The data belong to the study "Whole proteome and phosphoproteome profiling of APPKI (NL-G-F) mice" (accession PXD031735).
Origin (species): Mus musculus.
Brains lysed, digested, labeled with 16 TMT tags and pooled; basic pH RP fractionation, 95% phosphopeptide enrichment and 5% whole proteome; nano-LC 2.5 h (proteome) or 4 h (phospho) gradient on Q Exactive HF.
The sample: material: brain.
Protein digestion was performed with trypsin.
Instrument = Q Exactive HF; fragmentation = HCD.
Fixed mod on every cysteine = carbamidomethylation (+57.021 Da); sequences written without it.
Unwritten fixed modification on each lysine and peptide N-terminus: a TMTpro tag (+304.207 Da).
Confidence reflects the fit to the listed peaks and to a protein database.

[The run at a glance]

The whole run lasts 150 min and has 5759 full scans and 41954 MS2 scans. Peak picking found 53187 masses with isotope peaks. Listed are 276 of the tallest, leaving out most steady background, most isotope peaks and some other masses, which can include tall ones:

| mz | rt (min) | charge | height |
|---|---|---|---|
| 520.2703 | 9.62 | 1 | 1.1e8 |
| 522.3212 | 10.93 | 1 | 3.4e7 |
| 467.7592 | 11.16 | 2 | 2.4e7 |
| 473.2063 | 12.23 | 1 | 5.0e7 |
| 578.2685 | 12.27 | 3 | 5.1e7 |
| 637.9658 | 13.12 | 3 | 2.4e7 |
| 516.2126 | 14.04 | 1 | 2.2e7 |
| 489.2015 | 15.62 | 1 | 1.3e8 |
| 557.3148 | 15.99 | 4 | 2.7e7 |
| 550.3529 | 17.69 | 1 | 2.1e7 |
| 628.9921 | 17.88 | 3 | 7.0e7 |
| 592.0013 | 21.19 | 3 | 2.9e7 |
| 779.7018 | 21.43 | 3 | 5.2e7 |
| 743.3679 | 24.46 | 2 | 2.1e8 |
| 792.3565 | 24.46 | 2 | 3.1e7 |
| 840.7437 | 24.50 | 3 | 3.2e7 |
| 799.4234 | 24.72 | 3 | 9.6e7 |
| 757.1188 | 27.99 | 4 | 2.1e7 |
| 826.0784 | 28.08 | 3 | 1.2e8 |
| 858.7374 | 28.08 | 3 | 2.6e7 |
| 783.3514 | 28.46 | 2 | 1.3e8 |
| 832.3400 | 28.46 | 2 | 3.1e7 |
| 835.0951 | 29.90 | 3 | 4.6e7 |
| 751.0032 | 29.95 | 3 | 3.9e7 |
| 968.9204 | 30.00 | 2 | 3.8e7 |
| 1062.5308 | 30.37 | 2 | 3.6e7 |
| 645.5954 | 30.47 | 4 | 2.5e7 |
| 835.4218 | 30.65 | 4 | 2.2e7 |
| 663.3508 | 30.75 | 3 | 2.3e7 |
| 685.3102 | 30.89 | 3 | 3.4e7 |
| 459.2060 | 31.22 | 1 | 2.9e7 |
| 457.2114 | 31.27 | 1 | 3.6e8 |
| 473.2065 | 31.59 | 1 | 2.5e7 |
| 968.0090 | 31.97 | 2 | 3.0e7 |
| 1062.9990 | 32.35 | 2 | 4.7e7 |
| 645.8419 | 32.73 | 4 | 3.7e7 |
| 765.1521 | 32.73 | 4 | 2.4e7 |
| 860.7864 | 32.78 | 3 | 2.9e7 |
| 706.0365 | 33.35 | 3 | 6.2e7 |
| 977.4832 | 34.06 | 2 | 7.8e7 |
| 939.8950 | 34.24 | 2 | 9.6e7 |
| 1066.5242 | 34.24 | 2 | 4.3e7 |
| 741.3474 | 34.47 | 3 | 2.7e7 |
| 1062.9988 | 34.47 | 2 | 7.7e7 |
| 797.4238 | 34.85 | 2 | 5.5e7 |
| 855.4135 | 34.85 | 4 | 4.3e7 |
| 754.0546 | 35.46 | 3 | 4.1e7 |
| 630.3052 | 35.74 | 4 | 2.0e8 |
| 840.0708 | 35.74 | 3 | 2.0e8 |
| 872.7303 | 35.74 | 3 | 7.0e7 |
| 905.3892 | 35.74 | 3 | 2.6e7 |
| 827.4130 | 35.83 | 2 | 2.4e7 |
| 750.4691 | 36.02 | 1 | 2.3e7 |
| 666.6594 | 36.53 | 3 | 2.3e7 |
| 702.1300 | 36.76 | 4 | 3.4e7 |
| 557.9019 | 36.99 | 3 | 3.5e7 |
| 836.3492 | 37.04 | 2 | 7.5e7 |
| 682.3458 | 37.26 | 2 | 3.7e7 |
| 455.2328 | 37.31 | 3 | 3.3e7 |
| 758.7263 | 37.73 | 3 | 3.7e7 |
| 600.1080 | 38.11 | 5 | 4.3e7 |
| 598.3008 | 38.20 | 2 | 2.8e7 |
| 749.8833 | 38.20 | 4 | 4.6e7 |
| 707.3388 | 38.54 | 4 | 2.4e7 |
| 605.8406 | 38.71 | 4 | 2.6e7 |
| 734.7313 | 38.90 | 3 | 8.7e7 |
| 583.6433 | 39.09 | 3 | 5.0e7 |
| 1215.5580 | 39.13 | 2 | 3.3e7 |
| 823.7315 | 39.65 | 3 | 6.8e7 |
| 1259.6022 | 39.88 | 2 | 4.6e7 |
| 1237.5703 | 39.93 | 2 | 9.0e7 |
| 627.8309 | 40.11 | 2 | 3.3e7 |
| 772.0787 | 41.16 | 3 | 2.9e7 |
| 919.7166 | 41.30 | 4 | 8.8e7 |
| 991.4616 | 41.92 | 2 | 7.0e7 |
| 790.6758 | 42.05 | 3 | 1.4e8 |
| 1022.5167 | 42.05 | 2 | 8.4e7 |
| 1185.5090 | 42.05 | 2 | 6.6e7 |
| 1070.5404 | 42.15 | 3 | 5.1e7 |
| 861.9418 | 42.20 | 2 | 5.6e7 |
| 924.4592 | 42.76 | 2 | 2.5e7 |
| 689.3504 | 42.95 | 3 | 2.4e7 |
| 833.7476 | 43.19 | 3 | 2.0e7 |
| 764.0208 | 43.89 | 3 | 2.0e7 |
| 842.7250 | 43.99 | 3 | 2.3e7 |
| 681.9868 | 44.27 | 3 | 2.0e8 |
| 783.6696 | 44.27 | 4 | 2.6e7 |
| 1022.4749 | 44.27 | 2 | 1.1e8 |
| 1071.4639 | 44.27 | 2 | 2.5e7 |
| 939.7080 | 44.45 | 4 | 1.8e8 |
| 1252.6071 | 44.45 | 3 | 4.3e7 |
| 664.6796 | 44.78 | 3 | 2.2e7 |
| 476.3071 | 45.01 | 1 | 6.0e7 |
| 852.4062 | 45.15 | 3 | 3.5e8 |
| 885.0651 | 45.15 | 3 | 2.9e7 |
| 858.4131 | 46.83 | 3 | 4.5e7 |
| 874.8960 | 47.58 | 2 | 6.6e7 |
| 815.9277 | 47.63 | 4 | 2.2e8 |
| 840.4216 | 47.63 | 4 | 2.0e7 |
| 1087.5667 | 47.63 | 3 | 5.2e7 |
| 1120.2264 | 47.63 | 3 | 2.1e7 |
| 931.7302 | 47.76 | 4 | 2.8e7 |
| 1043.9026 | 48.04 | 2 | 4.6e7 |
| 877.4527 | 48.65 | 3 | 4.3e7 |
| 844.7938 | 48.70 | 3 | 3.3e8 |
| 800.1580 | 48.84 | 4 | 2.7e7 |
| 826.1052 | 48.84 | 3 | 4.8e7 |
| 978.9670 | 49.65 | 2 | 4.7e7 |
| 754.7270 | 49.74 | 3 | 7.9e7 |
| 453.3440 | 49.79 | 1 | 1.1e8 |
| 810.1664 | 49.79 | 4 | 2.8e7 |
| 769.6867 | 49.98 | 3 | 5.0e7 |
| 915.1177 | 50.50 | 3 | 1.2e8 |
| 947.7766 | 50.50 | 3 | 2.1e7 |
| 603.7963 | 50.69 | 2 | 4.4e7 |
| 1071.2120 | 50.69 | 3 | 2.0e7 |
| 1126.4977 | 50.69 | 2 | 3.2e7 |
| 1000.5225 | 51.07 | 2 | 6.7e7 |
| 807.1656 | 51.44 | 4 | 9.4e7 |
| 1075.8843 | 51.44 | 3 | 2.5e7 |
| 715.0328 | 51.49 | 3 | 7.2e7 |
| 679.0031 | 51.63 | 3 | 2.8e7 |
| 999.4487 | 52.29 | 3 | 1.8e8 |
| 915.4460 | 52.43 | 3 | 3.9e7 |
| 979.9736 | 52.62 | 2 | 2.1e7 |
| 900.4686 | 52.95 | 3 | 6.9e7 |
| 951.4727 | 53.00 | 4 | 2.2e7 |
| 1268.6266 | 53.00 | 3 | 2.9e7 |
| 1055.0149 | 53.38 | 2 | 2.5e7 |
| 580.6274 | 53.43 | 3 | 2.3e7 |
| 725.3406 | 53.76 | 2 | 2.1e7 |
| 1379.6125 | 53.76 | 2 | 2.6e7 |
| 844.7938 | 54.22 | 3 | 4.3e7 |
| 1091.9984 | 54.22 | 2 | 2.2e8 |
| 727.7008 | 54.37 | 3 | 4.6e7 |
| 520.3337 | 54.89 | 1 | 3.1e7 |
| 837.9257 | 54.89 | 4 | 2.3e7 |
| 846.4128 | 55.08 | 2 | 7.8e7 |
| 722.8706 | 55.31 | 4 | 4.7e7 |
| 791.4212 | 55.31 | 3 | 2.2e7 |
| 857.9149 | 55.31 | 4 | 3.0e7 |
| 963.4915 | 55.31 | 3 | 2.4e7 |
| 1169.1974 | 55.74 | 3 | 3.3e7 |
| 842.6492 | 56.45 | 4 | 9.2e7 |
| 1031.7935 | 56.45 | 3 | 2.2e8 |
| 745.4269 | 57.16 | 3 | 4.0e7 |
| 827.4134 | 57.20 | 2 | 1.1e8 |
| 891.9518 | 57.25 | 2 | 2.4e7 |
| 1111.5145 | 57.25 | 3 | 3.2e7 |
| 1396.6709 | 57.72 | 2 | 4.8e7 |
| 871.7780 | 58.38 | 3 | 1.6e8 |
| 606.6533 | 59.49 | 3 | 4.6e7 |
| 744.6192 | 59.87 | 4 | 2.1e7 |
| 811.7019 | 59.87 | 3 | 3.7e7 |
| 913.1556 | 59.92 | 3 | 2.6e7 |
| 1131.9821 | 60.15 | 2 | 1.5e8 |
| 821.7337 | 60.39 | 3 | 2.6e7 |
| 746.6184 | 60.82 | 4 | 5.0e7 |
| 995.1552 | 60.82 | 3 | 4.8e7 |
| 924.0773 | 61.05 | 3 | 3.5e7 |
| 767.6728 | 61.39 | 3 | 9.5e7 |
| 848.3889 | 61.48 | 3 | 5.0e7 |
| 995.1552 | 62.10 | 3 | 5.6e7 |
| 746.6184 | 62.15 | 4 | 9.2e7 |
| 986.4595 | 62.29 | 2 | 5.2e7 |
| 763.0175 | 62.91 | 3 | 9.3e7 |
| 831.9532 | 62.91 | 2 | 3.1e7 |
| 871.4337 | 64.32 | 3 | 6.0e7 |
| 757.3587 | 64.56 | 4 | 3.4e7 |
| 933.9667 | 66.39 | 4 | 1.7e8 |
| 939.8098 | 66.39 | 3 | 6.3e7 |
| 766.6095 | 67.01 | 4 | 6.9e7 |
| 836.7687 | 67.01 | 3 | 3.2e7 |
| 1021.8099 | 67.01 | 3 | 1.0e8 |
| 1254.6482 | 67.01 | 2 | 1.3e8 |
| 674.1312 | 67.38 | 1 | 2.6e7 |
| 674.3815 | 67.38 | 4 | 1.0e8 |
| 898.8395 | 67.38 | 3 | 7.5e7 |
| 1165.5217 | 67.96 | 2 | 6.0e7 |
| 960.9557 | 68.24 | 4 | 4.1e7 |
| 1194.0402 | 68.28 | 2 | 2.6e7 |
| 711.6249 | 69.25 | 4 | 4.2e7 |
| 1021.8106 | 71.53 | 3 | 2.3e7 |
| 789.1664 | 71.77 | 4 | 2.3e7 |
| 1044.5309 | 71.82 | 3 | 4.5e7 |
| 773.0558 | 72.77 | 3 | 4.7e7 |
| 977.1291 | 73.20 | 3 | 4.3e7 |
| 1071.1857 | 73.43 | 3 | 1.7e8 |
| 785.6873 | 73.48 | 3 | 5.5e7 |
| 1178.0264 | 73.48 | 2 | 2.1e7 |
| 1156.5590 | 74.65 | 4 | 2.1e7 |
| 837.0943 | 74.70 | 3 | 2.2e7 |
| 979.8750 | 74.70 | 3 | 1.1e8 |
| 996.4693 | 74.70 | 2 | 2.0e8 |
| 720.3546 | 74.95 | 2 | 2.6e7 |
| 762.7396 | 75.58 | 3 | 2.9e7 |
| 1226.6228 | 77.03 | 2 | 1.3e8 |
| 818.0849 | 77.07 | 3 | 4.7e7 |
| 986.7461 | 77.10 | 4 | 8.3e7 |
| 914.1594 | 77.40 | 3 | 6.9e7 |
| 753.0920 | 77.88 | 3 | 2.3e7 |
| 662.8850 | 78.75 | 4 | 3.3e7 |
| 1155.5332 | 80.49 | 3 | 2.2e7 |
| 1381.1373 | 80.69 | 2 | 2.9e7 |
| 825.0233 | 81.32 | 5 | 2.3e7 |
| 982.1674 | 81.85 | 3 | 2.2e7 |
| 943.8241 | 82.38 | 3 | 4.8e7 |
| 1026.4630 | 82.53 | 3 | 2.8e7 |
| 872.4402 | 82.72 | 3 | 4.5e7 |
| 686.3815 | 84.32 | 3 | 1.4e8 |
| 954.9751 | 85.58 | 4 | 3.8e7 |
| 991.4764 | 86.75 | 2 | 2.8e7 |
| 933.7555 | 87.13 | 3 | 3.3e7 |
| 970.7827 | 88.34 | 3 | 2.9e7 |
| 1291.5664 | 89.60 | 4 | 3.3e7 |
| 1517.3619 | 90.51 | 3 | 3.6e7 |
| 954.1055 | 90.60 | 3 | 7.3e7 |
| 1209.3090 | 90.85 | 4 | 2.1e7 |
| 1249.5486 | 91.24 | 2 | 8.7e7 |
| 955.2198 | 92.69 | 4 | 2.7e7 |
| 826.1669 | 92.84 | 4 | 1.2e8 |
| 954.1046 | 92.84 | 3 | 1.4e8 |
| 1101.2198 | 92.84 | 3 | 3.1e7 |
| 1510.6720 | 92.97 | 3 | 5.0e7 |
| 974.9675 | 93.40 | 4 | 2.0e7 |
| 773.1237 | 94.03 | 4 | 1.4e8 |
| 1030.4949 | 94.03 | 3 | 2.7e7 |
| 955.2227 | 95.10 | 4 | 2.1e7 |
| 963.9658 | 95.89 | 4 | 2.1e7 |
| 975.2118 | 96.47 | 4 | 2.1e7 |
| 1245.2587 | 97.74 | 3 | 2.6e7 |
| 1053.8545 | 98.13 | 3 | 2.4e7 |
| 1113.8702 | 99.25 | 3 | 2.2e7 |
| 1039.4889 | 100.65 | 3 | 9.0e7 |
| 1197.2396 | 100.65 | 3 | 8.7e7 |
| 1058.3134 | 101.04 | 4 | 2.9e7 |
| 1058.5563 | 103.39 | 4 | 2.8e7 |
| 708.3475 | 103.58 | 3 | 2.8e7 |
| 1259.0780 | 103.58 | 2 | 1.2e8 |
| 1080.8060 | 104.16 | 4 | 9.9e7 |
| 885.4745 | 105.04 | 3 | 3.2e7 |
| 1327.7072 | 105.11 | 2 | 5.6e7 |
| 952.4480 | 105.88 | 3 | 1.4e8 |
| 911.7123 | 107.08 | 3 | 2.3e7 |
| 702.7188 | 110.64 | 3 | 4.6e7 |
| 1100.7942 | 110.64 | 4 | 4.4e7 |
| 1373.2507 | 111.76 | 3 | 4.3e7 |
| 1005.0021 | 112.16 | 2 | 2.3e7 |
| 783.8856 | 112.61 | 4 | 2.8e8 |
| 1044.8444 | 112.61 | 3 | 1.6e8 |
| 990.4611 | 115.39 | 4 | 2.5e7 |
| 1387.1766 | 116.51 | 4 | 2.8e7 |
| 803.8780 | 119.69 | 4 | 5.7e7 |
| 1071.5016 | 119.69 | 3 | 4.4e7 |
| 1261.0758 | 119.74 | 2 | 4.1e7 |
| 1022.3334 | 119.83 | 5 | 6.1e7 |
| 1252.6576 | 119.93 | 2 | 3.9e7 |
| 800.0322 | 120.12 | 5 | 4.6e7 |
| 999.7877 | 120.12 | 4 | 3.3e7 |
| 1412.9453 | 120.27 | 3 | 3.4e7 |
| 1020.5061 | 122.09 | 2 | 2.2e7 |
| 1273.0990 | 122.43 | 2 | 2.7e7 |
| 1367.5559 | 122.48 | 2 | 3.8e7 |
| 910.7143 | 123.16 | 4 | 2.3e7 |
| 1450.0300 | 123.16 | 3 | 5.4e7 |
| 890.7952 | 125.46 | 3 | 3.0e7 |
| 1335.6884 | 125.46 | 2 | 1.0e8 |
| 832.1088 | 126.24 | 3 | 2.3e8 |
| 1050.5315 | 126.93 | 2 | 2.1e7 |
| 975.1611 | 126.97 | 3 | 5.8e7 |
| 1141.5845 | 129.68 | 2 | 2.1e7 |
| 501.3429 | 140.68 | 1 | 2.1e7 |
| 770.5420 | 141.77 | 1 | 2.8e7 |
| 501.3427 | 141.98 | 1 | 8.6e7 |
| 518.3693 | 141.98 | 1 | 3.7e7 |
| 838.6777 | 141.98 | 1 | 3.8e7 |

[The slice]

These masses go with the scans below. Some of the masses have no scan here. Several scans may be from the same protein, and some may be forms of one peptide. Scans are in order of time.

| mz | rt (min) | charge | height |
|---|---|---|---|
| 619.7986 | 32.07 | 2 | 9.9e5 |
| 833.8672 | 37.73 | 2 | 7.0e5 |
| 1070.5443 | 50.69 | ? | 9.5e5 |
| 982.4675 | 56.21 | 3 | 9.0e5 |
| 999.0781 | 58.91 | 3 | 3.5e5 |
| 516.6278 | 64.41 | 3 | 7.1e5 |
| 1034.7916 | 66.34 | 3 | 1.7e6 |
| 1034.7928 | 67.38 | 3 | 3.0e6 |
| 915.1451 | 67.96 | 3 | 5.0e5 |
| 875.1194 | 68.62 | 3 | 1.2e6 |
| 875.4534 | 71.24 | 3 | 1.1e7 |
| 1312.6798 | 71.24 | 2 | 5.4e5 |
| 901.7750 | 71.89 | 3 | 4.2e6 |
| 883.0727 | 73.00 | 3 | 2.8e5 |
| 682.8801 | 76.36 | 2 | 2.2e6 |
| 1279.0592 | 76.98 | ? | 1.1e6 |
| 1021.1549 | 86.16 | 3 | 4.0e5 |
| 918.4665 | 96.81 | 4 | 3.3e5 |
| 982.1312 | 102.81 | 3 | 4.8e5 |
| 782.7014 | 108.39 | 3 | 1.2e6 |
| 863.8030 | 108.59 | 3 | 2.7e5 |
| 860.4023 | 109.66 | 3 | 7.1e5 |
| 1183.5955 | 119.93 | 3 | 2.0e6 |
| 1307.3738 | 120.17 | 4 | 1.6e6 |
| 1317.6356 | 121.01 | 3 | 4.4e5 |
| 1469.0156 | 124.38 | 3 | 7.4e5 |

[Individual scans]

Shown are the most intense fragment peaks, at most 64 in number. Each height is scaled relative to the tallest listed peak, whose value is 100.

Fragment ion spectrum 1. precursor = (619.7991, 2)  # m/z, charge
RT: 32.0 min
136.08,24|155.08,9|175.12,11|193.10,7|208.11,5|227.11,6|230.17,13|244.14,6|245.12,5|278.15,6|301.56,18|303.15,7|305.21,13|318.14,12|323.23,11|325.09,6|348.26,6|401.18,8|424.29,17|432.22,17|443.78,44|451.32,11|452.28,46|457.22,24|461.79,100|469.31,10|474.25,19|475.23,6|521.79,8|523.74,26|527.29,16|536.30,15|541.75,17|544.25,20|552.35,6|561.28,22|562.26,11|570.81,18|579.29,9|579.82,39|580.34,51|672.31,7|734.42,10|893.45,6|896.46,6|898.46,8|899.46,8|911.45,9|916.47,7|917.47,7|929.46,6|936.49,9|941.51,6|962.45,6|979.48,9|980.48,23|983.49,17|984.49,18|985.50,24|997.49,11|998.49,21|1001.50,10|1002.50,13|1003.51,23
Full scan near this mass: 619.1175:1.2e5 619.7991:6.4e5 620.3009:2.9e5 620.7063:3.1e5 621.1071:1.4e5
Match: FQPGYRS[Phospho] [almost certain, 98%]
Fragment matches: 136.08: immonium Y; 244.14: y2-H3PO4; 305.21: cleaved tag; 318.14: internal PGY; 325.09: y2-NH3; 424.29: a1; 452.28: b1; 474.25: internal PGYR; 527.29: b6(2+); 552.35: a2; 561.28: y5-H3PO4; 570.81: parent-H3PO4(2+); 580.34: b2; 734.42: b4

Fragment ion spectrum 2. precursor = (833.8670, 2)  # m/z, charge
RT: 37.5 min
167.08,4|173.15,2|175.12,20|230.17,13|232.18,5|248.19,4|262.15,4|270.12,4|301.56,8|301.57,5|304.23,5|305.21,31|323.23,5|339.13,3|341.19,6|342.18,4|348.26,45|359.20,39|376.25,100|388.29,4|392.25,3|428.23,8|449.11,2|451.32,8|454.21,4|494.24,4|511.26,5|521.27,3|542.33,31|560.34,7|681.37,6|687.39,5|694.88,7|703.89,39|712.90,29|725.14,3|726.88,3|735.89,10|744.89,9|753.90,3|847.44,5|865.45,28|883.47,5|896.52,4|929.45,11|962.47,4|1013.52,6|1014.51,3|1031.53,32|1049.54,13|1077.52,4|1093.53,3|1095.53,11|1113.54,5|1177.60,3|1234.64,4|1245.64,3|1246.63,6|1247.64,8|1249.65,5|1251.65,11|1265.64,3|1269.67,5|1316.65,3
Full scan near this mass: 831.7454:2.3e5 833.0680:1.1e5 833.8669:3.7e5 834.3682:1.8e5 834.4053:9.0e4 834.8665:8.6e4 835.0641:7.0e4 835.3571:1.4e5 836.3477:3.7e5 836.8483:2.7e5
Match: APS[Phospho]PSGLM[Oxidation]S[Phospho]PSR [highly likely, 95%] / APSPS[Phospho]GLM[Oxidation]S[Phospho]PSR [less likely, 5%]
Fragment matches (best match): 175.12: y1; 262.15: y2; 305.21: cleaved tag; 341.19: y3-H2O; 342.18: y3-NH3; 348.26: a1; 359.20: y3; 376.25: b1; 428.23: y4-H3PO4; 542.33: b3-H3PO4; 896.52: b7-H3PO4; 929.45: y9-H3PO4

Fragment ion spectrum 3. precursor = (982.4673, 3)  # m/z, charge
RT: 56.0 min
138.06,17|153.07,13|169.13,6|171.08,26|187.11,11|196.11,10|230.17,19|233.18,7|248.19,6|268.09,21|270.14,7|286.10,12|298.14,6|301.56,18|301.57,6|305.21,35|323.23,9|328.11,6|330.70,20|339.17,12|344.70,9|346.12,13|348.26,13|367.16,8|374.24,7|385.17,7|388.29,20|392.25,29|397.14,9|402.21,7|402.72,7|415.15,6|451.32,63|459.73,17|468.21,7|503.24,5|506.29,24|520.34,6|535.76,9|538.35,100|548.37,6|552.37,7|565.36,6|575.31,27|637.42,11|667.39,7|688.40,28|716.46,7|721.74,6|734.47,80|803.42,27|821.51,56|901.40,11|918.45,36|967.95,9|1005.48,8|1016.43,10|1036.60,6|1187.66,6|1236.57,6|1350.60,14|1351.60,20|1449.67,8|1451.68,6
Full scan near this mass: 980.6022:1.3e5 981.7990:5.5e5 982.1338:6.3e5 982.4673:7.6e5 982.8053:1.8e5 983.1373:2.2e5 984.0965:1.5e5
Match: SNS[Phospho]LDDSTEDVQSM[Oxidation]DVSPVSK as its M+1 isotope [almost certain, 98%]
Fragment matches: 187.11: internal VS; 305.21: cleaved tag; 328.11: internal TED-H2O; 346.12: internal TED; 392.25: b1; 451.32: y1; 506.29: b2; 520.34: y2-H2O; 538.35: y2; 575.31: b3-H3PO4; 637.42: y3; 688.40: b4-H3PO4; 716.46: y4-H2O; 734.47: y4; 803.42: b5-H3PO4; 821.51: y5; 901.40: b5; 918.45: b6-H3PO4; 1005.48: b7-H3PO4; 1016.43: b6; 1350.60: b10-H3PO4; 1351.60: b10-H3PO4 13C; 1449.67: b11-H3PO4

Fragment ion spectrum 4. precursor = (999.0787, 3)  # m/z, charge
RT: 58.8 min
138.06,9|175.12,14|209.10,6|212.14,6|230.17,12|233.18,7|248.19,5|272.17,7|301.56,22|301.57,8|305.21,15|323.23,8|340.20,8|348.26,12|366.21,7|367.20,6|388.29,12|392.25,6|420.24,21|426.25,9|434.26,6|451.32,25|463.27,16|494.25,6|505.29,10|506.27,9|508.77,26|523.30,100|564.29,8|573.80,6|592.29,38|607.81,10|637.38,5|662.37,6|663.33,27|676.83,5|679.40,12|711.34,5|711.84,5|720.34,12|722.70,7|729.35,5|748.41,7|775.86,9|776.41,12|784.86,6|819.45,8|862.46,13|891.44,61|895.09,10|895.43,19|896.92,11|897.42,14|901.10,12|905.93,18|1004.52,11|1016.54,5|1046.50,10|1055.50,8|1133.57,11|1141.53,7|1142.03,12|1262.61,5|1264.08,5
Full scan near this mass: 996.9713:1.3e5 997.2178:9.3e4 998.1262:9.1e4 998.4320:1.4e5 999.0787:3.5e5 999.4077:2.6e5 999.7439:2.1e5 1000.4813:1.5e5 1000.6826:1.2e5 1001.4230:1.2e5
Match: DGDALDLEES[Phospho]SS[Phospho]S[Phospho]EHAERPPGPR [less likely, 35%] / DGDALDLEESS[Phospho]S[Phospho]S[Phospho]EHAERPPGPR [less likely, 35%] / DGDALDLEES[Phospho]S[Phospho]SS[Phospho]EHAERPPGPR [less likely, 20%]
Fragment matches (best match): 175.12: y1; 209.10: internal HA; 272.17: y2; 305.21: cleaved tag; 340.20: y6(2+); 392.25: a1; 420.24: b1; 426.25: y4; 494.25: internal HAER; 506.27: y5-NH3; 508.77: y9(2+); 523.30: y5; 592.29: b3; 607.81: y11-H3PO4(2+); 662.37: y6-NH3; 663.33: b4; 679.40: y6; 748.41: a5; 776.41: b5; 862.46: y8-NH3; 891.44: b6; 1004.52: b7; 1016.54: y9; 1133.57: b8; 1262.61: b9

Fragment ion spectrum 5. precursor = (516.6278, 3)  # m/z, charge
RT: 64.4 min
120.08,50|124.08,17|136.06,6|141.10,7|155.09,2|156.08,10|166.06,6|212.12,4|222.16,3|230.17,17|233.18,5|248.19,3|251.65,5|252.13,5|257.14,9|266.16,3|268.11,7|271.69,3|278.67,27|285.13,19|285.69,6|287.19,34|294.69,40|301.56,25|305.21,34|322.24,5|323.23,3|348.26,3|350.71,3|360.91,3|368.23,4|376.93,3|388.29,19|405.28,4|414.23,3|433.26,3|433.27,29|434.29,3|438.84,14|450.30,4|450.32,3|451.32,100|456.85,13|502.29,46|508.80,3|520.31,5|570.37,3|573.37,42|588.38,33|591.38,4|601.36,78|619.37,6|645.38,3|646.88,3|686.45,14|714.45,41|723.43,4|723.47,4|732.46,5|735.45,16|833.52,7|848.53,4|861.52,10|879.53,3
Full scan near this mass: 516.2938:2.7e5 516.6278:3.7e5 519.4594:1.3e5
Match: QS[Phospho]VIFHK as its M+1 isotope [almost certain, 99%]
Fragment matches: 120.08: immonium F; 257.14: internal FH-CO; 285.13: internal FH; 294.69: y2(2+); 305.21: cleaved tag; 368.23: y3(2+); 405.28: a1; 433.27: b1; 434.29: y1-NH3; 451.32: y1; 502.29: b2-H3PO4; 570.37: y2-H2O; 588.38: y2; 601.36: b3-H3PO4; 714.45: b4-H3PO4; 735.45: y3; 848.53: y4; 861.52: b5-H3PO4

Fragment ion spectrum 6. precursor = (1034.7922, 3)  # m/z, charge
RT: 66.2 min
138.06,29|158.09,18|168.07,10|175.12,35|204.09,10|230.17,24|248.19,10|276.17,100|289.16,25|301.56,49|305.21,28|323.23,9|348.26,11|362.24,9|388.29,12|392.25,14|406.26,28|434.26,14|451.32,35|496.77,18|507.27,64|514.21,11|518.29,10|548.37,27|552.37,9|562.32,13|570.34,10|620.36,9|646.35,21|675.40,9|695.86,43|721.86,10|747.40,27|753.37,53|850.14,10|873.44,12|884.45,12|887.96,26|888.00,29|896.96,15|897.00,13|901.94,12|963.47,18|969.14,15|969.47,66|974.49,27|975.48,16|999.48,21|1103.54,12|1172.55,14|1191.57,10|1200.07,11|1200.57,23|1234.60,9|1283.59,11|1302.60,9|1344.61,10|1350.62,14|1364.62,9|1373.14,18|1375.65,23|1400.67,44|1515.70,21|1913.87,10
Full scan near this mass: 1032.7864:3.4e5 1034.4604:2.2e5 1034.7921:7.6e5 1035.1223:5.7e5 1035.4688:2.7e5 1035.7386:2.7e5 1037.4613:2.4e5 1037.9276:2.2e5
Match: SDISERPSVDDVES[Phospho]ETGS[Phospho]TGALETR as its M+1 isotope [highly likely, 90%]
Fragment matches: 158.09: y1-NH3; 175.12: y1; 276.17: y2; 305.21: cleaved tag; 392.25: b1; 496.77: b6(2+); 507.27: b2; 514.21: internal PSVDD; 518.29: y4; 620.36: b3; 646.35: y6; 695.86: b10(2+); 747.40: y7; 753.37: b11(2+); 873.44: y9-H3PO4; 901.94: b14-H3PO4(2+); 974.49: y10-H3PO4; 1103.54: y11-H3PO4; 1364.62: b23-H3PO4(2+)

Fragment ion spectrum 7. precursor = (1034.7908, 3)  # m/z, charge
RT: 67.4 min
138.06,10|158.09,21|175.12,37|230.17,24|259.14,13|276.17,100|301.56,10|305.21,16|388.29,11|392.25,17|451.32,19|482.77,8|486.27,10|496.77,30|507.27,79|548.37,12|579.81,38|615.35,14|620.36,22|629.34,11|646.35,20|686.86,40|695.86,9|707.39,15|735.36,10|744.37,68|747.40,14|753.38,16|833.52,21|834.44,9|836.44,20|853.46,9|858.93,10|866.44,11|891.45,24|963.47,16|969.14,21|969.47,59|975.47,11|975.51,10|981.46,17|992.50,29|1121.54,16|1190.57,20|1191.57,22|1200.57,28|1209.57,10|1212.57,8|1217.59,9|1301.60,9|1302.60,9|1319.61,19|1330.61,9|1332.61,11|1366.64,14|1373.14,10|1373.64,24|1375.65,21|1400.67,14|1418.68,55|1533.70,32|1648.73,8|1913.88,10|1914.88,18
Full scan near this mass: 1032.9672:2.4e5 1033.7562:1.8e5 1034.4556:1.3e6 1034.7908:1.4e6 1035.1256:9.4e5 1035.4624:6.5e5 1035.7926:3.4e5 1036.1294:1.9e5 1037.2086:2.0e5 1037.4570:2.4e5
Match: SDISERPS[Phospho]VDDVES[Phospho]ETGSTGALETR as its M+1 isotope [almost certain, 99%]
Fragment matches: 158.09: y1-NH3; 175.12: y1; 259.14: y2-NH3; 276.17: y2; 305.21: cleaved tag; 392.25: b1; 486.27: internal ISER; 496.77: b6(2+); 507.27: b2; 579.81: b8-H3PO4(2+); 620.36: b3; 629.34: b9-H3PO4(2+); 646.35: y6; 686.86: b10-H3PO4(2+); 707.39: b4; 744.37: b11-H3PO4(2+); 747.40: y7; 834.44: y8; 836.44: b5; 891.45: y9; 975.47: y10-NH3; 975.51: b6-NH3; 992.50: y10; 1121.54: y11; 1190.57: y12-H3PO4; 1191.57: y12-H3PO4 13C; 1319.61: y13-H3PO4; 1418.68: y14-H3PO4; 1533.70: y15-H3PO4; 1648.73: y16-H3PO4

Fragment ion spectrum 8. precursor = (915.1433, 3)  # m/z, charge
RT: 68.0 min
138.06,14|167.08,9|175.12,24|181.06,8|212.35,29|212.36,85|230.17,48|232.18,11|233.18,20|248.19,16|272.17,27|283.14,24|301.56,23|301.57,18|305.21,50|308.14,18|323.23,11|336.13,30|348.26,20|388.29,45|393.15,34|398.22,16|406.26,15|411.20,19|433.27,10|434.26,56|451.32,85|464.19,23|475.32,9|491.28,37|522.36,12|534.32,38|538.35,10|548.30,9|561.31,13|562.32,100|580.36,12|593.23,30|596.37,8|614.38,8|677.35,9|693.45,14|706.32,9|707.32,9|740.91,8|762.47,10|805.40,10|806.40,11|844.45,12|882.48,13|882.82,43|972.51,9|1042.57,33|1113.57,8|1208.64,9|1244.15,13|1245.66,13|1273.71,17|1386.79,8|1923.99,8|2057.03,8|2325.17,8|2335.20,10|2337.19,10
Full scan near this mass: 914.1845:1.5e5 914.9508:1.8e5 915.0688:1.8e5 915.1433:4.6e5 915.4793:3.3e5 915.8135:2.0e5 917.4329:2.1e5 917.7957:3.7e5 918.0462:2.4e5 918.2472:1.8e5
Match: EGAPGQQSTVLPREES[Phospho]LEK [almost certain, 99%]
Fragment matches: 283.14: internal PGQ; 305.21: cleaved tag; 406.26: a1; 411.20: internal PGQQ; 434.26: b1; 451.32: y1; 491.28: b2; 534.32: a3; 562.32: b3; 580.36: y2; 677.35: y8-H2O(2+); 693.45: y3; 762.47: y4-H3PO4; 844.45: b6; 882.48: parent-H3PO4(3+); 972.51: b7; 1042.57: y16-H3PO4(2+); 1273.71: y8-H3PO4; 1386.79: y9-H3PO4

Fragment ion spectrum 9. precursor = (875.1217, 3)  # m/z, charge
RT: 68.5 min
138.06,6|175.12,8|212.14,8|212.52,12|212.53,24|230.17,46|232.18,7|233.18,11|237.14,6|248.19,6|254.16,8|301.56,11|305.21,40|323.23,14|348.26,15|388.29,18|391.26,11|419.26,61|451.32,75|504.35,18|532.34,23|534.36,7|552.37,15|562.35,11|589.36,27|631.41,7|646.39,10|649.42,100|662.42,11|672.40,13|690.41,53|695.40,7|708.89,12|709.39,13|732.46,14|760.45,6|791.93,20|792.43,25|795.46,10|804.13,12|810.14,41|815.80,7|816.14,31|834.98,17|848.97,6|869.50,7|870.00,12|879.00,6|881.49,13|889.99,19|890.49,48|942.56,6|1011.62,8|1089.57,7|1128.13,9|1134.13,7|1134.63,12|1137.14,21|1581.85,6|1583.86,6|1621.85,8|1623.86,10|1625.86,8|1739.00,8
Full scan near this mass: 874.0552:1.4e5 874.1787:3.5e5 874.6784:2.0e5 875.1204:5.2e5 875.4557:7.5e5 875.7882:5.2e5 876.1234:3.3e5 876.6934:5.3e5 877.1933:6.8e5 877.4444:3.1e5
Match: NLGTPTSSTPRPS[Phospho]IT[Phospho]PTK [highly likely, 85%]
Fragment matches: 254.16: internal PR; 305.21: cleaved tag; 391.26: a1; 419.26: b1; 451.32: y1; 504.35: a2; 532.34: b2; 534.36: y2-H2O; 552.37: y2; 589.36: b3; 631.41: y3-H2O; 649.42: y3; 662.42: a4; 672.40: b4-H2O; 690.41: b4; 708.89: b11(2+); 709.39: b11(2+) 13C; 732.46: y4-H3PO4; 791.93: b13-H3PO4(2+); 792.43: b13-H3PO4(2+) 13C

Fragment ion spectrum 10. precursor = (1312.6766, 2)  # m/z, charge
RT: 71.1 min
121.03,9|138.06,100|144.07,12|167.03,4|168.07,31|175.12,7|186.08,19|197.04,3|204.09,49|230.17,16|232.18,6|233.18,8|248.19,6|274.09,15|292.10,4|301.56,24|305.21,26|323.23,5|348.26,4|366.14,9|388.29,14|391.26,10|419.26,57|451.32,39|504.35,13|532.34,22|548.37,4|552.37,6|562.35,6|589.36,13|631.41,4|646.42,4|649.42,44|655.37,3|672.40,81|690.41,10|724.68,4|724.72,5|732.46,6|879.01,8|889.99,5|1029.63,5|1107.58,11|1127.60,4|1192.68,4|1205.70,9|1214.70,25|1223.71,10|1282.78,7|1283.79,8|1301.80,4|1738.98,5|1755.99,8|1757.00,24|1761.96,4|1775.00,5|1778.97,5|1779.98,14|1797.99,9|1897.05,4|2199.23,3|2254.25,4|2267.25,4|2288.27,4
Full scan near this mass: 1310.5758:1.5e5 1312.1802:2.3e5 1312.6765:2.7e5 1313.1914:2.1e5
Match: NLGT[Phospho]PTSSTPRPSIT[Phospho]PTK as its M+1 isotope [more likely than not, 65%] / NLGTPTSST[Phospho]PRPSIT[Phospho]PTK as its M+1 isotope [less likely, 10%] / NLGTPT[Phospho]SSTPRPSIT[Phospho]PTK as its M+1 isotope [less likely, 10%] / NLGTPTS[Phospho]STPRPSIT[Phospho]PTK as its M+1 isotope [less likely, 5%]
Fragment matches (best match): 305.21: cleaved tag; 391.26: a1; 419.26: b1; 451.32: y1; 504.35: a2; 532.34: b2; 552.37: y2; 589.36: b3; 631.41: y3-H2O; 649.42: y3; 672.40: b4-H3PO4; 732.46: y4-H3PO4; 1029.63: y7-H3PO4; 1127.60: y7; 1282.78: y9-H3PO4; 1283.79: y9-H3PO4 13C; 1755.99: y14-H3PO4; 1757.00: y14-H3PO4 13C

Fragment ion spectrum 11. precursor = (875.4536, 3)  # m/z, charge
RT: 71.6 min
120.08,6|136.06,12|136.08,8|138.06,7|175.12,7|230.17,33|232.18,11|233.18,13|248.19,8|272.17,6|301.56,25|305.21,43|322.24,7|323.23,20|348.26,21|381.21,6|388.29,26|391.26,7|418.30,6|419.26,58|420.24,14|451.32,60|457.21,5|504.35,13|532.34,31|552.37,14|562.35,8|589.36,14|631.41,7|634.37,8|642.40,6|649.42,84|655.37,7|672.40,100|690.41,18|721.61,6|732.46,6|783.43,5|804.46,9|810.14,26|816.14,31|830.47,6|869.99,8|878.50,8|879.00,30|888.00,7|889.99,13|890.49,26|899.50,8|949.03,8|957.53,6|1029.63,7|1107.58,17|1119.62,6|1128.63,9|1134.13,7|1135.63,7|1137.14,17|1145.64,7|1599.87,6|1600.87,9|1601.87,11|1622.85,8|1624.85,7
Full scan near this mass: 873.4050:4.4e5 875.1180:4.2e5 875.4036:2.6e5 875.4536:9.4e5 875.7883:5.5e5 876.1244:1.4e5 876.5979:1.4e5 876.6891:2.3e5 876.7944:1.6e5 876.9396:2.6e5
Match: NLGT[Phospho]PTSSTPRPSIT[Phospho]PTK as its M+1 isotope [less likely, 25%] / NLGTPTSST[Phospho]PRPSIT[Phospho]PTK as its M+1 isotope [less likely, 25%] / NLGTPTS[Phospho]STPRPSIT[Phospho]PTK as its M+1 isotope [less likely, 20%] / NLGTPT[Phospho]SSTPRPSIT[Phospho]PTK as its M+1 isotope [less likely, 10%]
Fragment matches (best match): 305.21: cleaved tag; 391.26: a1; 419.26: b1; 451.32: y1; 504.35: a2; 532.34: b2; 552.37: y2; 589.36: b3; 631.41: y3-H2O; 649.42: y3; 672.40: b4-H3PO4; 732.46: y4-H3PO4; 878.50: y14-H3PO4(2+); 879.00: y14-H3PO4(2+) 13C; 957.53: b7-H3PO4; 1029.63: y7-H3PO4

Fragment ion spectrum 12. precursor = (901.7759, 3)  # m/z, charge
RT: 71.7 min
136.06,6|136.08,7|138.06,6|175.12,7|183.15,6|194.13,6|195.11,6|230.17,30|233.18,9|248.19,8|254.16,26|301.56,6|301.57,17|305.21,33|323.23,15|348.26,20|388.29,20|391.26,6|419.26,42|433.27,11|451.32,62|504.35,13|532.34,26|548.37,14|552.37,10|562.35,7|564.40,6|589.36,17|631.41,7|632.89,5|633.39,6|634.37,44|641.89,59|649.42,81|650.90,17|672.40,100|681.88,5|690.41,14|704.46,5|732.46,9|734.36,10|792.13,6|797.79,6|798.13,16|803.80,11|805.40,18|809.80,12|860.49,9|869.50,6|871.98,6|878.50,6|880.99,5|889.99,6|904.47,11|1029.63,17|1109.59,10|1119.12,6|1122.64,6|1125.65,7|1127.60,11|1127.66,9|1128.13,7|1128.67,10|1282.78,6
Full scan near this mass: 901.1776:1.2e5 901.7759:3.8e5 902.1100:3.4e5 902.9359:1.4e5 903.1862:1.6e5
Match: NLGTPTS[Phospho]ST[Phospho]PRPSIT[Phospho]PTK [less likely, 30%] / NLGTPT[Phospho]SST[Phospho]PRPSIT[Phospho]PTK [less likely, 20%] / NLGTPTSS[Phospho]T[Phospho]PRPSIT[Phospho]PTK [less likely, 15%] / NLGT[Phospho]PTSST[Phospho]PRPSIT[Phospho]PTK [less likely, 5%]
Fragment matches (best match): 254.16: internal PR; 305.21: cleaved tag; 391.26: a1; 419.26: b1; 451.32: y1; 504.35: a2; 532.34: b2; 552.37: y2; 589.36: b3; 631.41: y3-H2O; 641.89: y9-H3PO4(2+); 649.42: y3; 672.40: b4-H2O; 681.88: y9-H2O(2+); 690.41: b4; 732.46: y4-H3PO4; 1029.63: y7-H3PO4; 1109.59: y7-H2O; 1127.60: y7; 1282.78: y9-H3PO4

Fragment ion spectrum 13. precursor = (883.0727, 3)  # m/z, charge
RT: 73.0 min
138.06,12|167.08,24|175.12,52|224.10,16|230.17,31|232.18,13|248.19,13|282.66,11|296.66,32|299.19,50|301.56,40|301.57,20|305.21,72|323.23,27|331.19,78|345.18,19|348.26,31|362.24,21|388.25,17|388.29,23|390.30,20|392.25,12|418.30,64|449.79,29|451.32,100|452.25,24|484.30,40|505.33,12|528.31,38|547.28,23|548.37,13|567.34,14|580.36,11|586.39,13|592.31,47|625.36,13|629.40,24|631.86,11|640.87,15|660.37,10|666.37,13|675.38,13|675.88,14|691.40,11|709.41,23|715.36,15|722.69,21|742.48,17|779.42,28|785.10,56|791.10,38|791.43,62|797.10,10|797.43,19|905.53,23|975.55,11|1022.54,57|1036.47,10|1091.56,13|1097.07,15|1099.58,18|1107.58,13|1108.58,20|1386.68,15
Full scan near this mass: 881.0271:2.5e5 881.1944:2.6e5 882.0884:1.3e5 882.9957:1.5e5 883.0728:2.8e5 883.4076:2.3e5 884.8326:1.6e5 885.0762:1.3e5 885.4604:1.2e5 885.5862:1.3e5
Match: GPLGLRS[Phospho]PS[Phospho]ES[Phospho]PQHIAATER [almost certain, 98%]
Fragment matches: 175.12: y1; 305.21: cleaved tag; 362.24: b1; 449.79: b6(2+); 484.30: b7-H3PO4(2+); 547.28: y5; 629.40: b4; 660.37: y6; 742.48: b5; 797.43: y7; 1022.54: y9; 1091.56: y10-H3PO4

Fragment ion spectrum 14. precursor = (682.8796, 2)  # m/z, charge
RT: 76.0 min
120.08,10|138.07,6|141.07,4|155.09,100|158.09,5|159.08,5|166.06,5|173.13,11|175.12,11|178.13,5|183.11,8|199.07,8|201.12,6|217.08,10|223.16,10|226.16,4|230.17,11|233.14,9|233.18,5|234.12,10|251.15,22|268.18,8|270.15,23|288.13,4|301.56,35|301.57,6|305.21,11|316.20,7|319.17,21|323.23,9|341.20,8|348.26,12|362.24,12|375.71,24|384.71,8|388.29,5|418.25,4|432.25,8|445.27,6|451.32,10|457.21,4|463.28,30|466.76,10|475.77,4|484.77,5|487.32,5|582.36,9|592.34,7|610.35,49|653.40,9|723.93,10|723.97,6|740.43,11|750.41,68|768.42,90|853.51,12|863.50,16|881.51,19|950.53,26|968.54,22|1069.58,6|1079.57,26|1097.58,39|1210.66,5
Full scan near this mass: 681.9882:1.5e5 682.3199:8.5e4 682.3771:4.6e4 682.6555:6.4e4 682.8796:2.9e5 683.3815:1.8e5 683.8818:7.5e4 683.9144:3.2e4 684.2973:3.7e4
Match: GTFPEPSGLR [about even, 60%]
Fragment matches: 120.08: immonium F; 158.09: y1-NH3; 175.12: y1; 305.21: cleaved tag; 362.24: b1; 445.27: b2-H2O; 463.28: b2; 582.36: a3; 592.34: b3-H2O; 610.35: b3

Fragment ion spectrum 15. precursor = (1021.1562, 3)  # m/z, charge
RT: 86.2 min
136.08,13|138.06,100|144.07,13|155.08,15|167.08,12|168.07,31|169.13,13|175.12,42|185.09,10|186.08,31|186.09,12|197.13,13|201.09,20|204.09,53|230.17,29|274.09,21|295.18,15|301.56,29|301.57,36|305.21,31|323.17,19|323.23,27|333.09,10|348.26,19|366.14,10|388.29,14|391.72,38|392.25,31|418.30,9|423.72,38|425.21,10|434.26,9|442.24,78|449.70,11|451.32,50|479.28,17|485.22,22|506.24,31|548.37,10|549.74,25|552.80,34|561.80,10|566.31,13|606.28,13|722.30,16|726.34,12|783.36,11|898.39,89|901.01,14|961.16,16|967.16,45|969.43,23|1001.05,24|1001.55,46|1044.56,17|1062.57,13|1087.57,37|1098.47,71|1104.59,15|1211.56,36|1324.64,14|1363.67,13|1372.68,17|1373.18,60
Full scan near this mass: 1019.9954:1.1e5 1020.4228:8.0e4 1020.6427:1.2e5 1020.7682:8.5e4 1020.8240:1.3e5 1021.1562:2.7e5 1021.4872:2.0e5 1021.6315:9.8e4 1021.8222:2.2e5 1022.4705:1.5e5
Match: SSSCGDAELLGQATLPVGS[Phospho]PSRPM[Oxidation]SR as its M+1 isotope [highly likely, 90%] / SSSCGDAELLGQAT[Phospho]LPVGSPSRPM[Oxidation]SR as its M+1 isotope [less likely, 5%]
Fragment matches (best match): 175.12: y1; 305.21: cleaved tag; 333.09: internal CGD; 391.72: y7-CH4SO(2+); 392.25: b1; 423.72: y7(2+); 442.24: y4-CH4SO; 479.28: b2; 506.24: y4; 566.31: b3; 726.34: b4; 783.36: b5; 898.39: b6; 969.43: b7; 1098.47: b8; 1211.56: b9; 1324.64: b10

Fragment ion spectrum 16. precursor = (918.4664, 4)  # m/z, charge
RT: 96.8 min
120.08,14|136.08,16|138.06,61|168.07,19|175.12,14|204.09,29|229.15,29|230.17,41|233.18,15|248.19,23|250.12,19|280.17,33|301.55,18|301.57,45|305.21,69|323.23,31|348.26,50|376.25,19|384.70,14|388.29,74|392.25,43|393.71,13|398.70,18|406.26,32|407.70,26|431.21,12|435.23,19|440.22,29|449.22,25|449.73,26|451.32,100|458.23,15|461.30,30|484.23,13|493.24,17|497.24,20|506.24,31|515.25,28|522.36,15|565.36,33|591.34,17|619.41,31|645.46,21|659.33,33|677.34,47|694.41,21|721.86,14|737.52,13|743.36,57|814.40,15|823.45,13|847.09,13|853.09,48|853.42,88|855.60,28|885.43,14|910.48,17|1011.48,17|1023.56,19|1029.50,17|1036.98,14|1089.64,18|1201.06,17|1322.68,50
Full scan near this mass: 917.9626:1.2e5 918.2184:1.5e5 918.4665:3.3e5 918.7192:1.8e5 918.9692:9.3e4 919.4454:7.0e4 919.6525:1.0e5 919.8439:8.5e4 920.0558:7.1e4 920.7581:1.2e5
Match: TSS[Phospho]DHTNPTS[Phospho]PLLVKPSDLSEENK as its M+2 isotope [about even, 50%] / TS[Phospho]SDHTNPTS[Phospho]PLLVKPSDLSEENK as its M+2 isotope [less likely, 30%] / TSS[Phospho]DHTNPT[Phospho]SPLLVKPSDLSEENK as its M+2 isotope [less likely, 10%]
Fragment matches (best match): 305.21: cleaved tag; 406.26: b1; 407.70: b5-H3PO4(2+); 451.32: y1; 458.23: b6-H3PO4(2+); 515.25: b7-H3PO4(2+); 565.36: y2; 645.46: internal LVK; 677.34: b4-H3PO4; 694.41: y3; 814.40: b5-H3PO4; 823.45: y4; 855.60: internal PLLVK; 910.48: y5; 1023.56: y6; 1029.50: b7-H3PO4; 1322.68: y9

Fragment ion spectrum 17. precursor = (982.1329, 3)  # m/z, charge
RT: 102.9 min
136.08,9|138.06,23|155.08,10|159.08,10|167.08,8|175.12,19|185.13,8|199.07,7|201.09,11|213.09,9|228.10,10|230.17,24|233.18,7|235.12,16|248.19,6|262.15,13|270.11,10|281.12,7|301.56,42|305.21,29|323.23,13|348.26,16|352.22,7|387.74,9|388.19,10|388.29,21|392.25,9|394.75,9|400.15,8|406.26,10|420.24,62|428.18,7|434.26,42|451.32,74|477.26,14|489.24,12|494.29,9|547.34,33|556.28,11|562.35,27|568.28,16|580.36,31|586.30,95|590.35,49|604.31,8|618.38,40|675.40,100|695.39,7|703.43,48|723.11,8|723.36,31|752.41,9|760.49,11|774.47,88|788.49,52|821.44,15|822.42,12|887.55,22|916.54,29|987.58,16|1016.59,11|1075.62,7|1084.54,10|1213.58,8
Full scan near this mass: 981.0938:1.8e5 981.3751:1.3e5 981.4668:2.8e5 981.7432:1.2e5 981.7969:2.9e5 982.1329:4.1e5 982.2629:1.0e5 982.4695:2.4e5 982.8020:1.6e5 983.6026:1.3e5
Match: ELAGLQASGTEAEAENFVHPTGS[Phospho]SR as its M+2 isotope [more likely than not, 65%] / ELAGLQASGTEAEAEN[Deamidated]FVHPT[Phospho]GSSR as its M+1 isotope [less likely, 15%] / ELAGLQASGTEAEAENFVHPT[Phospho]GSSR as its M+2 isotope [less likely, 10%]
Fragment matches (best match): 175.12: y1; 262.15: y2; 305.21: cleaved tag; 388.19: y4-H3PO4; 406.26: a1; 434.26: b1; 489.24: y5-H3PO4; 547.34: b2; 586.30: y6-H3PO4; 618.38: b3; 675.40: b4; 723.36: y7-H3PO4; 760.49: a5; 788.49: b5; 822.42: y8-H3PO4; 916.54: b6; 987.58: b7

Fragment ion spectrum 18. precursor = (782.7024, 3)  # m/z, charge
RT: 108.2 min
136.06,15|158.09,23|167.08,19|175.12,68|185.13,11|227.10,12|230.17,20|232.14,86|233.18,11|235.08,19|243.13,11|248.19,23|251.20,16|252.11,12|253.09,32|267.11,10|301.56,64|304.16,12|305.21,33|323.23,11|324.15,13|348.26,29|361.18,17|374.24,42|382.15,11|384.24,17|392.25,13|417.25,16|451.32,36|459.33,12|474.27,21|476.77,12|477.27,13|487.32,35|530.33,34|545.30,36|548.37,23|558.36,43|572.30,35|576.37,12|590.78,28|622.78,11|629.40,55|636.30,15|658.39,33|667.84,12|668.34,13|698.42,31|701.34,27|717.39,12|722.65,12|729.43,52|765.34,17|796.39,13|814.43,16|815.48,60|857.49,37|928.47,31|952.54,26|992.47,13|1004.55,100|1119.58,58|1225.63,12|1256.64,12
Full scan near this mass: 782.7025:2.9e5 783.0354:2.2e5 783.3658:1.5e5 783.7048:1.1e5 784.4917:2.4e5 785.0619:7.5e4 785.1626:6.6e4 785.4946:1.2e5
Match: S[Phospho]M[Oxidation]DELNHDFQALALEGR [highly likely, 90%]
Fragment matches: 158.09: y1-NH3; 175.12: y1; 232.14: y2; 305.21: cleaved tag; 361.18: y3; 474.27: y4; 545.30: y5; 622.78: b8-H3PO4(2+); 636.30: b3-H3PO4; 658.39: y6; 729.43: y7; 765.34: b4-H3PO4; 857.49: y8; 992.47: b6-H3PO4; 1004.55: y9; 1119.58: y10; 1256.64: y11

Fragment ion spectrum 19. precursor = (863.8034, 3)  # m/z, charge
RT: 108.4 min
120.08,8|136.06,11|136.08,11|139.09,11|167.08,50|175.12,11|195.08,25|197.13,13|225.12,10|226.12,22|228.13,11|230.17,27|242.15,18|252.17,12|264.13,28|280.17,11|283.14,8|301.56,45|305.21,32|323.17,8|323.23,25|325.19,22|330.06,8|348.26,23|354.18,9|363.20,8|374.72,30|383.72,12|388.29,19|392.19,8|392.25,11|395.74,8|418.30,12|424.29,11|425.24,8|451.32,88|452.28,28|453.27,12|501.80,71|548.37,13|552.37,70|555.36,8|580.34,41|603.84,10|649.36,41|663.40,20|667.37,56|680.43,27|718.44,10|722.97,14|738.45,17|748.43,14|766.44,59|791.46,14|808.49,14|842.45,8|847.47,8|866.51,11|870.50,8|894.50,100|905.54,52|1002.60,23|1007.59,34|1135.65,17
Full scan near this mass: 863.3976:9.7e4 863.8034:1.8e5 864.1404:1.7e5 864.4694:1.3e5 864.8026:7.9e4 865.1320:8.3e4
Match: FQSVQIQATLS[Phospho]PPQQTK [more likely than not, 70%] / FQSVQIQAT[Phospho]LSPPQQTK [less likely, 25%]
Fragment matches (best match): 120.08: immonium F; 226.12: internal PQ; 228.13: internal VQ; 242.15: internal QI; 305.21: cleaved tag; 323.17: internal PPQ; 354.18: internal PQQ; 395.74: y4-H2O(2+); 424.29: a1; 451.32: y1; 452.28: b1; 453.27: y5(2+); 501.80: y6(2+); 552.37: y2; 580.34: b2; 649.36: b3-H2O; 663.40: y3-NH3; 667.37: b3; 680.43: y3; 738.45: a4; 748.43: b4-H2O; 766.44: b4; 791.46: y4-NH3; 808.49: y4; 866.51: a5; 894.50: b5; 905.54: y5; 1002.60: y6; 1007.59: b6; 1135.65: b7

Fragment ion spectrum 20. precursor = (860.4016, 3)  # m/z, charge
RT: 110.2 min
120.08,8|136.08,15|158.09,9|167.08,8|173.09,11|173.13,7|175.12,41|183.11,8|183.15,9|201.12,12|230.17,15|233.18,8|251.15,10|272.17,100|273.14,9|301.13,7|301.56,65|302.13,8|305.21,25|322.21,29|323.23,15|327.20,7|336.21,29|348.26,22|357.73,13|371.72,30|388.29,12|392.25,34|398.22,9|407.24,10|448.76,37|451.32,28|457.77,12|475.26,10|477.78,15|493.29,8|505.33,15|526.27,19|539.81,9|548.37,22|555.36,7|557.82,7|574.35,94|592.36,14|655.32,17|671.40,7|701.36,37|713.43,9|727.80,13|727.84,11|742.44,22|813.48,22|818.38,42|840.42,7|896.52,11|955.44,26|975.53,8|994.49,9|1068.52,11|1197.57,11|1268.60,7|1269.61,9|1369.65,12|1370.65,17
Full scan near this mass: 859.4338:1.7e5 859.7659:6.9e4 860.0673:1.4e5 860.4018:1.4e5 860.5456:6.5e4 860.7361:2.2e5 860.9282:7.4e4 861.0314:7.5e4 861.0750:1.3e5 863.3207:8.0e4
Match: SLS[Phospho]PAATVTAELHYEQGS[Phospho]PR as its M+1 isotope [almost certain, 99%]
Fragment matches: 136.08: immonium Y; 158.09: y1-NH3; 173.09: internal AT; 173.13: internal TV-CO; 175.12: y1; 183.11: internal TV-H2O; 201.12: internal TV; 251.15: internal LH; 272.17: y2; 273.14: internal HY-CO; 301.13: internal HY; 302.13: internal TAE; 305.21: cleaved tag; 392.25: b1; 398.22: y4-H3PO4; 505.33: b2; 526.27: y5-H3PO4; 574.35: b3-H3PO4; 655.32: y6-H3PO4; 671.40: b4-H3PO4; 742.44: b5-H3PO4; 813.48: b6-H3PO4; 818.38: y7-H3PO4; 840.42: b5; 955.44: y8-H3PO4; 994.49: b7-H2O; 1068.52: y9-H3PO4; 1197.57: y10-H3PO4; 1268.60: y11-H3PO4; 1269.61: y11-H3PO4 13C; 1369.65: y12-H3PO4; 1370.65: y12-H3PO4 13C

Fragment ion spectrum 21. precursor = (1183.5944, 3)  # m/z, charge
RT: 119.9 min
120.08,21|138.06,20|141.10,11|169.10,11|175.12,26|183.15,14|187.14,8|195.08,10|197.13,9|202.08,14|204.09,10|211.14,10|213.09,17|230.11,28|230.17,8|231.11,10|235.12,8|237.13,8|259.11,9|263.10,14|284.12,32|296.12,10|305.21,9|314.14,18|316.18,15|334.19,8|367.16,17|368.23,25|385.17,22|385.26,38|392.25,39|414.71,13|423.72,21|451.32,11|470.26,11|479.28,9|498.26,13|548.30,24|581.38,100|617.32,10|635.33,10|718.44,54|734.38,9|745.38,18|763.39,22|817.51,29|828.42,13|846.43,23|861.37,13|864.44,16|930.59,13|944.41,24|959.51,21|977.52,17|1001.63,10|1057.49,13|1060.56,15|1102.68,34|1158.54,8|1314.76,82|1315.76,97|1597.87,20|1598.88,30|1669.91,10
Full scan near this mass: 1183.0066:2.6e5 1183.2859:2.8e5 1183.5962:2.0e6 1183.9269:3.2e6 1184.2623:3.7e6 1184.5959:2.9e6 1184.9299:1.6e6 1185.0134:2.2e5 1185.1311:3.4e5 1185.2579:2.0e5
Match: SSS[Phospho]SQTLTQFDSNIAPADPDTAIVHPVPIR [more likely than not, 65%] / SSSS[Phospho]QTLTQFDSNIAPADPDTAIVHPVPIR [less likely, 30%]
Fragment matches (best match): 120.08: immonium F; 141.10: internal AP-CO; 169.10: internal AP; 175.12: y1; 183.15: internal PI-CO; 197.13: internal PV; 202.08: internal SN; 211.14: internal PI; 213.09: internal DP; 230.11: internal QT; 235.12: internal HP; 237.13: internal VH; 263.10: internal FD; 284.12: internal PAD; 296.12: internal PDT-H2O; 305.21: cleaved tag; 314.14: internal PDT; 334.19: internal VHP; 368.23: y3-NH3; 385.17: internal PDTA; 385.26: y3; 392.25: b1; 479.28: b2; 498.26: internal PDTAI; 548.30: b3-H3PO4; 581.38: y5; 635.33: b4-H3PO4; 718.44: y6; 763.39: b5-H3PO4; 817.51: y7; 861.37: b5; 864.44: b6-H3PO4; 930.59: y8; 944.41: b6-H2O; 977.52: b7-H3PO4; 1001.63: y9; 1057.49: b7-H2O; 1102.68: y10; 1158.54: b8-H2O; 1314.76: y12; 1315.76: y12 13C; 1597.87: y15; 1598.88: y15 13C

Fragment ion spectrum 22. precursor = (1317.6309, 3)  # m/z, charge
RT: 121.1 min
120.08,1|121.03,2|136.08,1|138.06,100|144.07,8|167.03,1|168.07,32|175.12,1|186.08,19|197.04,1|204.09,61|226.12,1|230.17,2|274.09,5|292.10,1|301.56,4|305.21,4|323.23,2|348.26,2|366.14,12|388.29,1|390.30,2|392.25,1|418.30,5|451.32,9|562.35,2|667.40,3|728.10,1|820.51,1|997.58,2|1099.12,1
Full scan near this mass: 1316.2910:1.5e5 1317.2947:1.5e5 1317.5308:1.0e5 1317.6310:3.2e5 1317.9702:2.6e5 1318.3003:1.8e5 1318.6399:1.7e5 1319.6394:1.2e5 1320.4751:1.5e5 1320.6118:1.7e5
Match: ISTLTFFN[Glycan:HexNAc5Hex4NeuAc1]VSEK as its M+2 isotope [highly likely, 90%]
Fragment matches: 120.08: immonium F; 138.06: HexNAc fragment; 144.07: HexNAc fragment; 168.07: HexNAc-2H2O; 186.08: HexNAc-H2O; 204.09: HexNAc; 274.09: NeuAc-H2O; 292.10: NeuAc; 305.21: cleaved tag; 366.14: HexHexNAc; 390.30: a1; 418.30: b1; 451.32: y1; 562.35: y2-H2O; 667.40: y3; 820.51: b5; 997.58: Y0(2+); 1099.12: Y1(2+)

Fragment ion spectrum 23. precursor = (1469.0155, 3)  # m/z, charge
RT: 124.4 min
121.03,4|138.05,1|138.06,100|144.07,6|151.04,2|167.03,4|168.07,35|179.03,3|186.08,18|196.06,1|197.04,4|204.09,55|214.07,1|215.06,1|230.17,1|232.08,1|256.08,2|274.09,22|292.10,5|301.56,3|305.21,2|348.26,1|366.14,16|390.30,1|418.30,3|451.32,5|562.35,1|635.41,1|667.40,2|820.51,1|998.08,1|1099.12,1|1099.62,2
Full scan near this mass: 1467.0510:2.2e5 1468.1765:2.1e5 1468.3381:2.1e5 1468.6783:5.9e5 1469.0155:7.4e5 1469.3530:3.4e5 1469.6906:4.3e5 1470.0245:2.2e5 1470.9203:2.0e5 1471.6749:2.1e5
Match: none found

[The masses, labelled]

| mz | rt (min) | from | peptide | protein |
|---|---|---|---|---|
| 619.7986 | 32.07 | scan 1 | FQPGYRS[Phospho] | Mapk1 |
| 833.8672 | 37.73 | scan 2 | APS[Phospho]PSGLM[Oxidation]S[Phospho]PSR (site uncertain) | Camsap3 |
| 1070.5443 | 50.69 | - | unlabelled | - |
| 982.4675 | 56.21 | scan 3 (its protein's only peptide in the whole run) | SNS[Phospho]LDDSTEDVQSM[Oxidation]DVSPVSK as its M+1 isotope | Map7d2 (rests on one peptide) |
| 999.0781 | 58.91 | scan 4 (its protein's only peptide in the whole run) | DGDALDLEES[Phospho]SS[Phospho]S[Phospho]EHAERPPGPR (site uncertain) | Adra2a (rests on one peptide) |
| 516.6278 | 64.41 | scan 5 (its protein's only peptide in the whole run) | QS[Phospho]VIFHK as its M+1 isotope | Chrm3 (rests on one peptide) |
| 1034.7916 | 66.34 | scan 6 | SDISERPSVDDVES[Phospho]ETGS[Phospho]TGALETR as its M+1 isotope | C2cd2l |
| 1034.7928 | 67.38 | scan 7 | SDISERPS[Phospho]VDDVES[Phospho]ETGSTGALETR as its M+1 isotope | C2cd2l |
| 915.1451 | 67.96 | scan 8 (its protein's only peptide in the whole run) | EGAPGQQSTVLPREES[Phospho]LEK | Map7d2 (rests on one peptide) |
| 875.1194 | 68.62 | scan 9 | NLGTPTSSTPRPS[Phospho]IT[Phospho]PTK | C2cd2l |
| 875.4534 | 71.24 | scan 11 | NLGT[Phospho]PTSSTPRPSIT[Phospho]PTK as its M+1 isotope (only a guess) | C2cd2l, if the peptide is right |
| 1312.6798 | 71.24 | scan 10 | NLGT[Phospho]PTSSTPRPSIT[Phospho]PTK as its M+1 isotope (site uncertain) | C2cd2l |
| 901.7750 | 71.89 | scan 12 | NLGTPTS[Phospho]ST[Phospho]PRPSIT[Phospho]PTK (only a guess) | C2cd2l, if the peptide is right |
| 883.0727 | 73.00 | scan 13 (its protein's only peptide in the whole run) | GPLGLRS[Phospho]PS[Phospho]ES[Phospho]PQHIAATER | Zfyve26 (rests on one peptide) |
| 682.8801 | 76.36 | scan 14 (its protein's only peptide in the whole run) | GTFPEPSGLR (uncertain) | Uncharacterized protein (Q3UX00), if the peptide is right (rests on one peptide) |
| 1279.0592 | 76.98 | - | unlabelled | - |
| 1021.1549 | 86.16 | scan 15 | SSSCGDAELLGQATLPVGS[Phospho]PSRPM[Oxidation]SR as its M+1 isotope (site uncertain) | C2cd2l |
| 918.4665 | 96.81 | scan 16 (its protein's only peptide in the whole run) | TSS[Phospho]DHTNPTS[Phospho]PLLVKPSDLSEENK as its M+2 isotope (site uncertain) | Reps1 (rests on one peptide) |
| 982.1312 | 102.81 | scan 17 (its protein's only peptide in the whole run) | ELAGLQASGTEAEAENFVHPTGS[Phospho]SR as its M+2 isotope (modification uncertain) | Chrm3 (rests on one peptide) |
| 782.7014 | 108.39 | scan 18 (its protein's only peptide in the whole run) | S[Phospho]M[Oxidation]DELNHDFQALALEGR | Pum1 (rests on one peptide) |
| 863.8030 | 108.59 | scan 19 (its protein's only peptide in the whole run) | FQSVQIQATLS[Phospho]PPQQTK (site uncertain) | Dhx29 (rests on one peptide) |
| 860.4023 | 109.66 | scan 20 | SLS[Phospho]PAATVTAELHYEQGS[Phospho]PR as its M+1 isotope | C2cd2l |
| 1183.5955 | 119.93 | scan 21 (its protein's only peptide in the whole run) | SSS[Phospho]SQTLTQFDSNIAPADPDTAIVHPVPIR (site uncertain) | Reps1 (rests on one peptide) |
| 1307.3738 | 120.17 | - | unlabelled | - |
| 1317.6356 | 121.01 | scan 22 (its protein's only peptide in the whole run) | ISTLTFFN[Glycan:HexNAc5Hex4NeuAc1]VSEK as its M+2 isotope | Opcml (rests on one peptide) |
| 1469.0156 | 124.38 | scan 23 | unlabelled | - |

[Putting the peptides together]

- Scans 3 and 8: 2 peptides of MAP7 domain-containing protein 2 (Map7d2, A2AG50). These scans cover residues 386-404 and 683-703 of its 781 residues.
- Scans 5 and 17: 2 peptides of Muscarinic acetylcholine receptor M3 (Chrm3, Q9ERZ3). These scans cover residues 263-287 and 576-582 of its 589 residues.
- Scans 6, 7, 9, 10, 15 and 20: 4 peptides of Phospholipid transfer protein C2CD2L (C2cd2l, Q80X80). These scans cover residues 356-381, 394-431 and 606-630 of its 706 residues. Scans 11 and 12 may belong here too.
- Scans 16 and 21: 2 peptides of RalBP1-associated Eps domain-containing protein 1 (Reps1, O54916). These scans cover residues 428-457 and 473-496 of its 795 residues.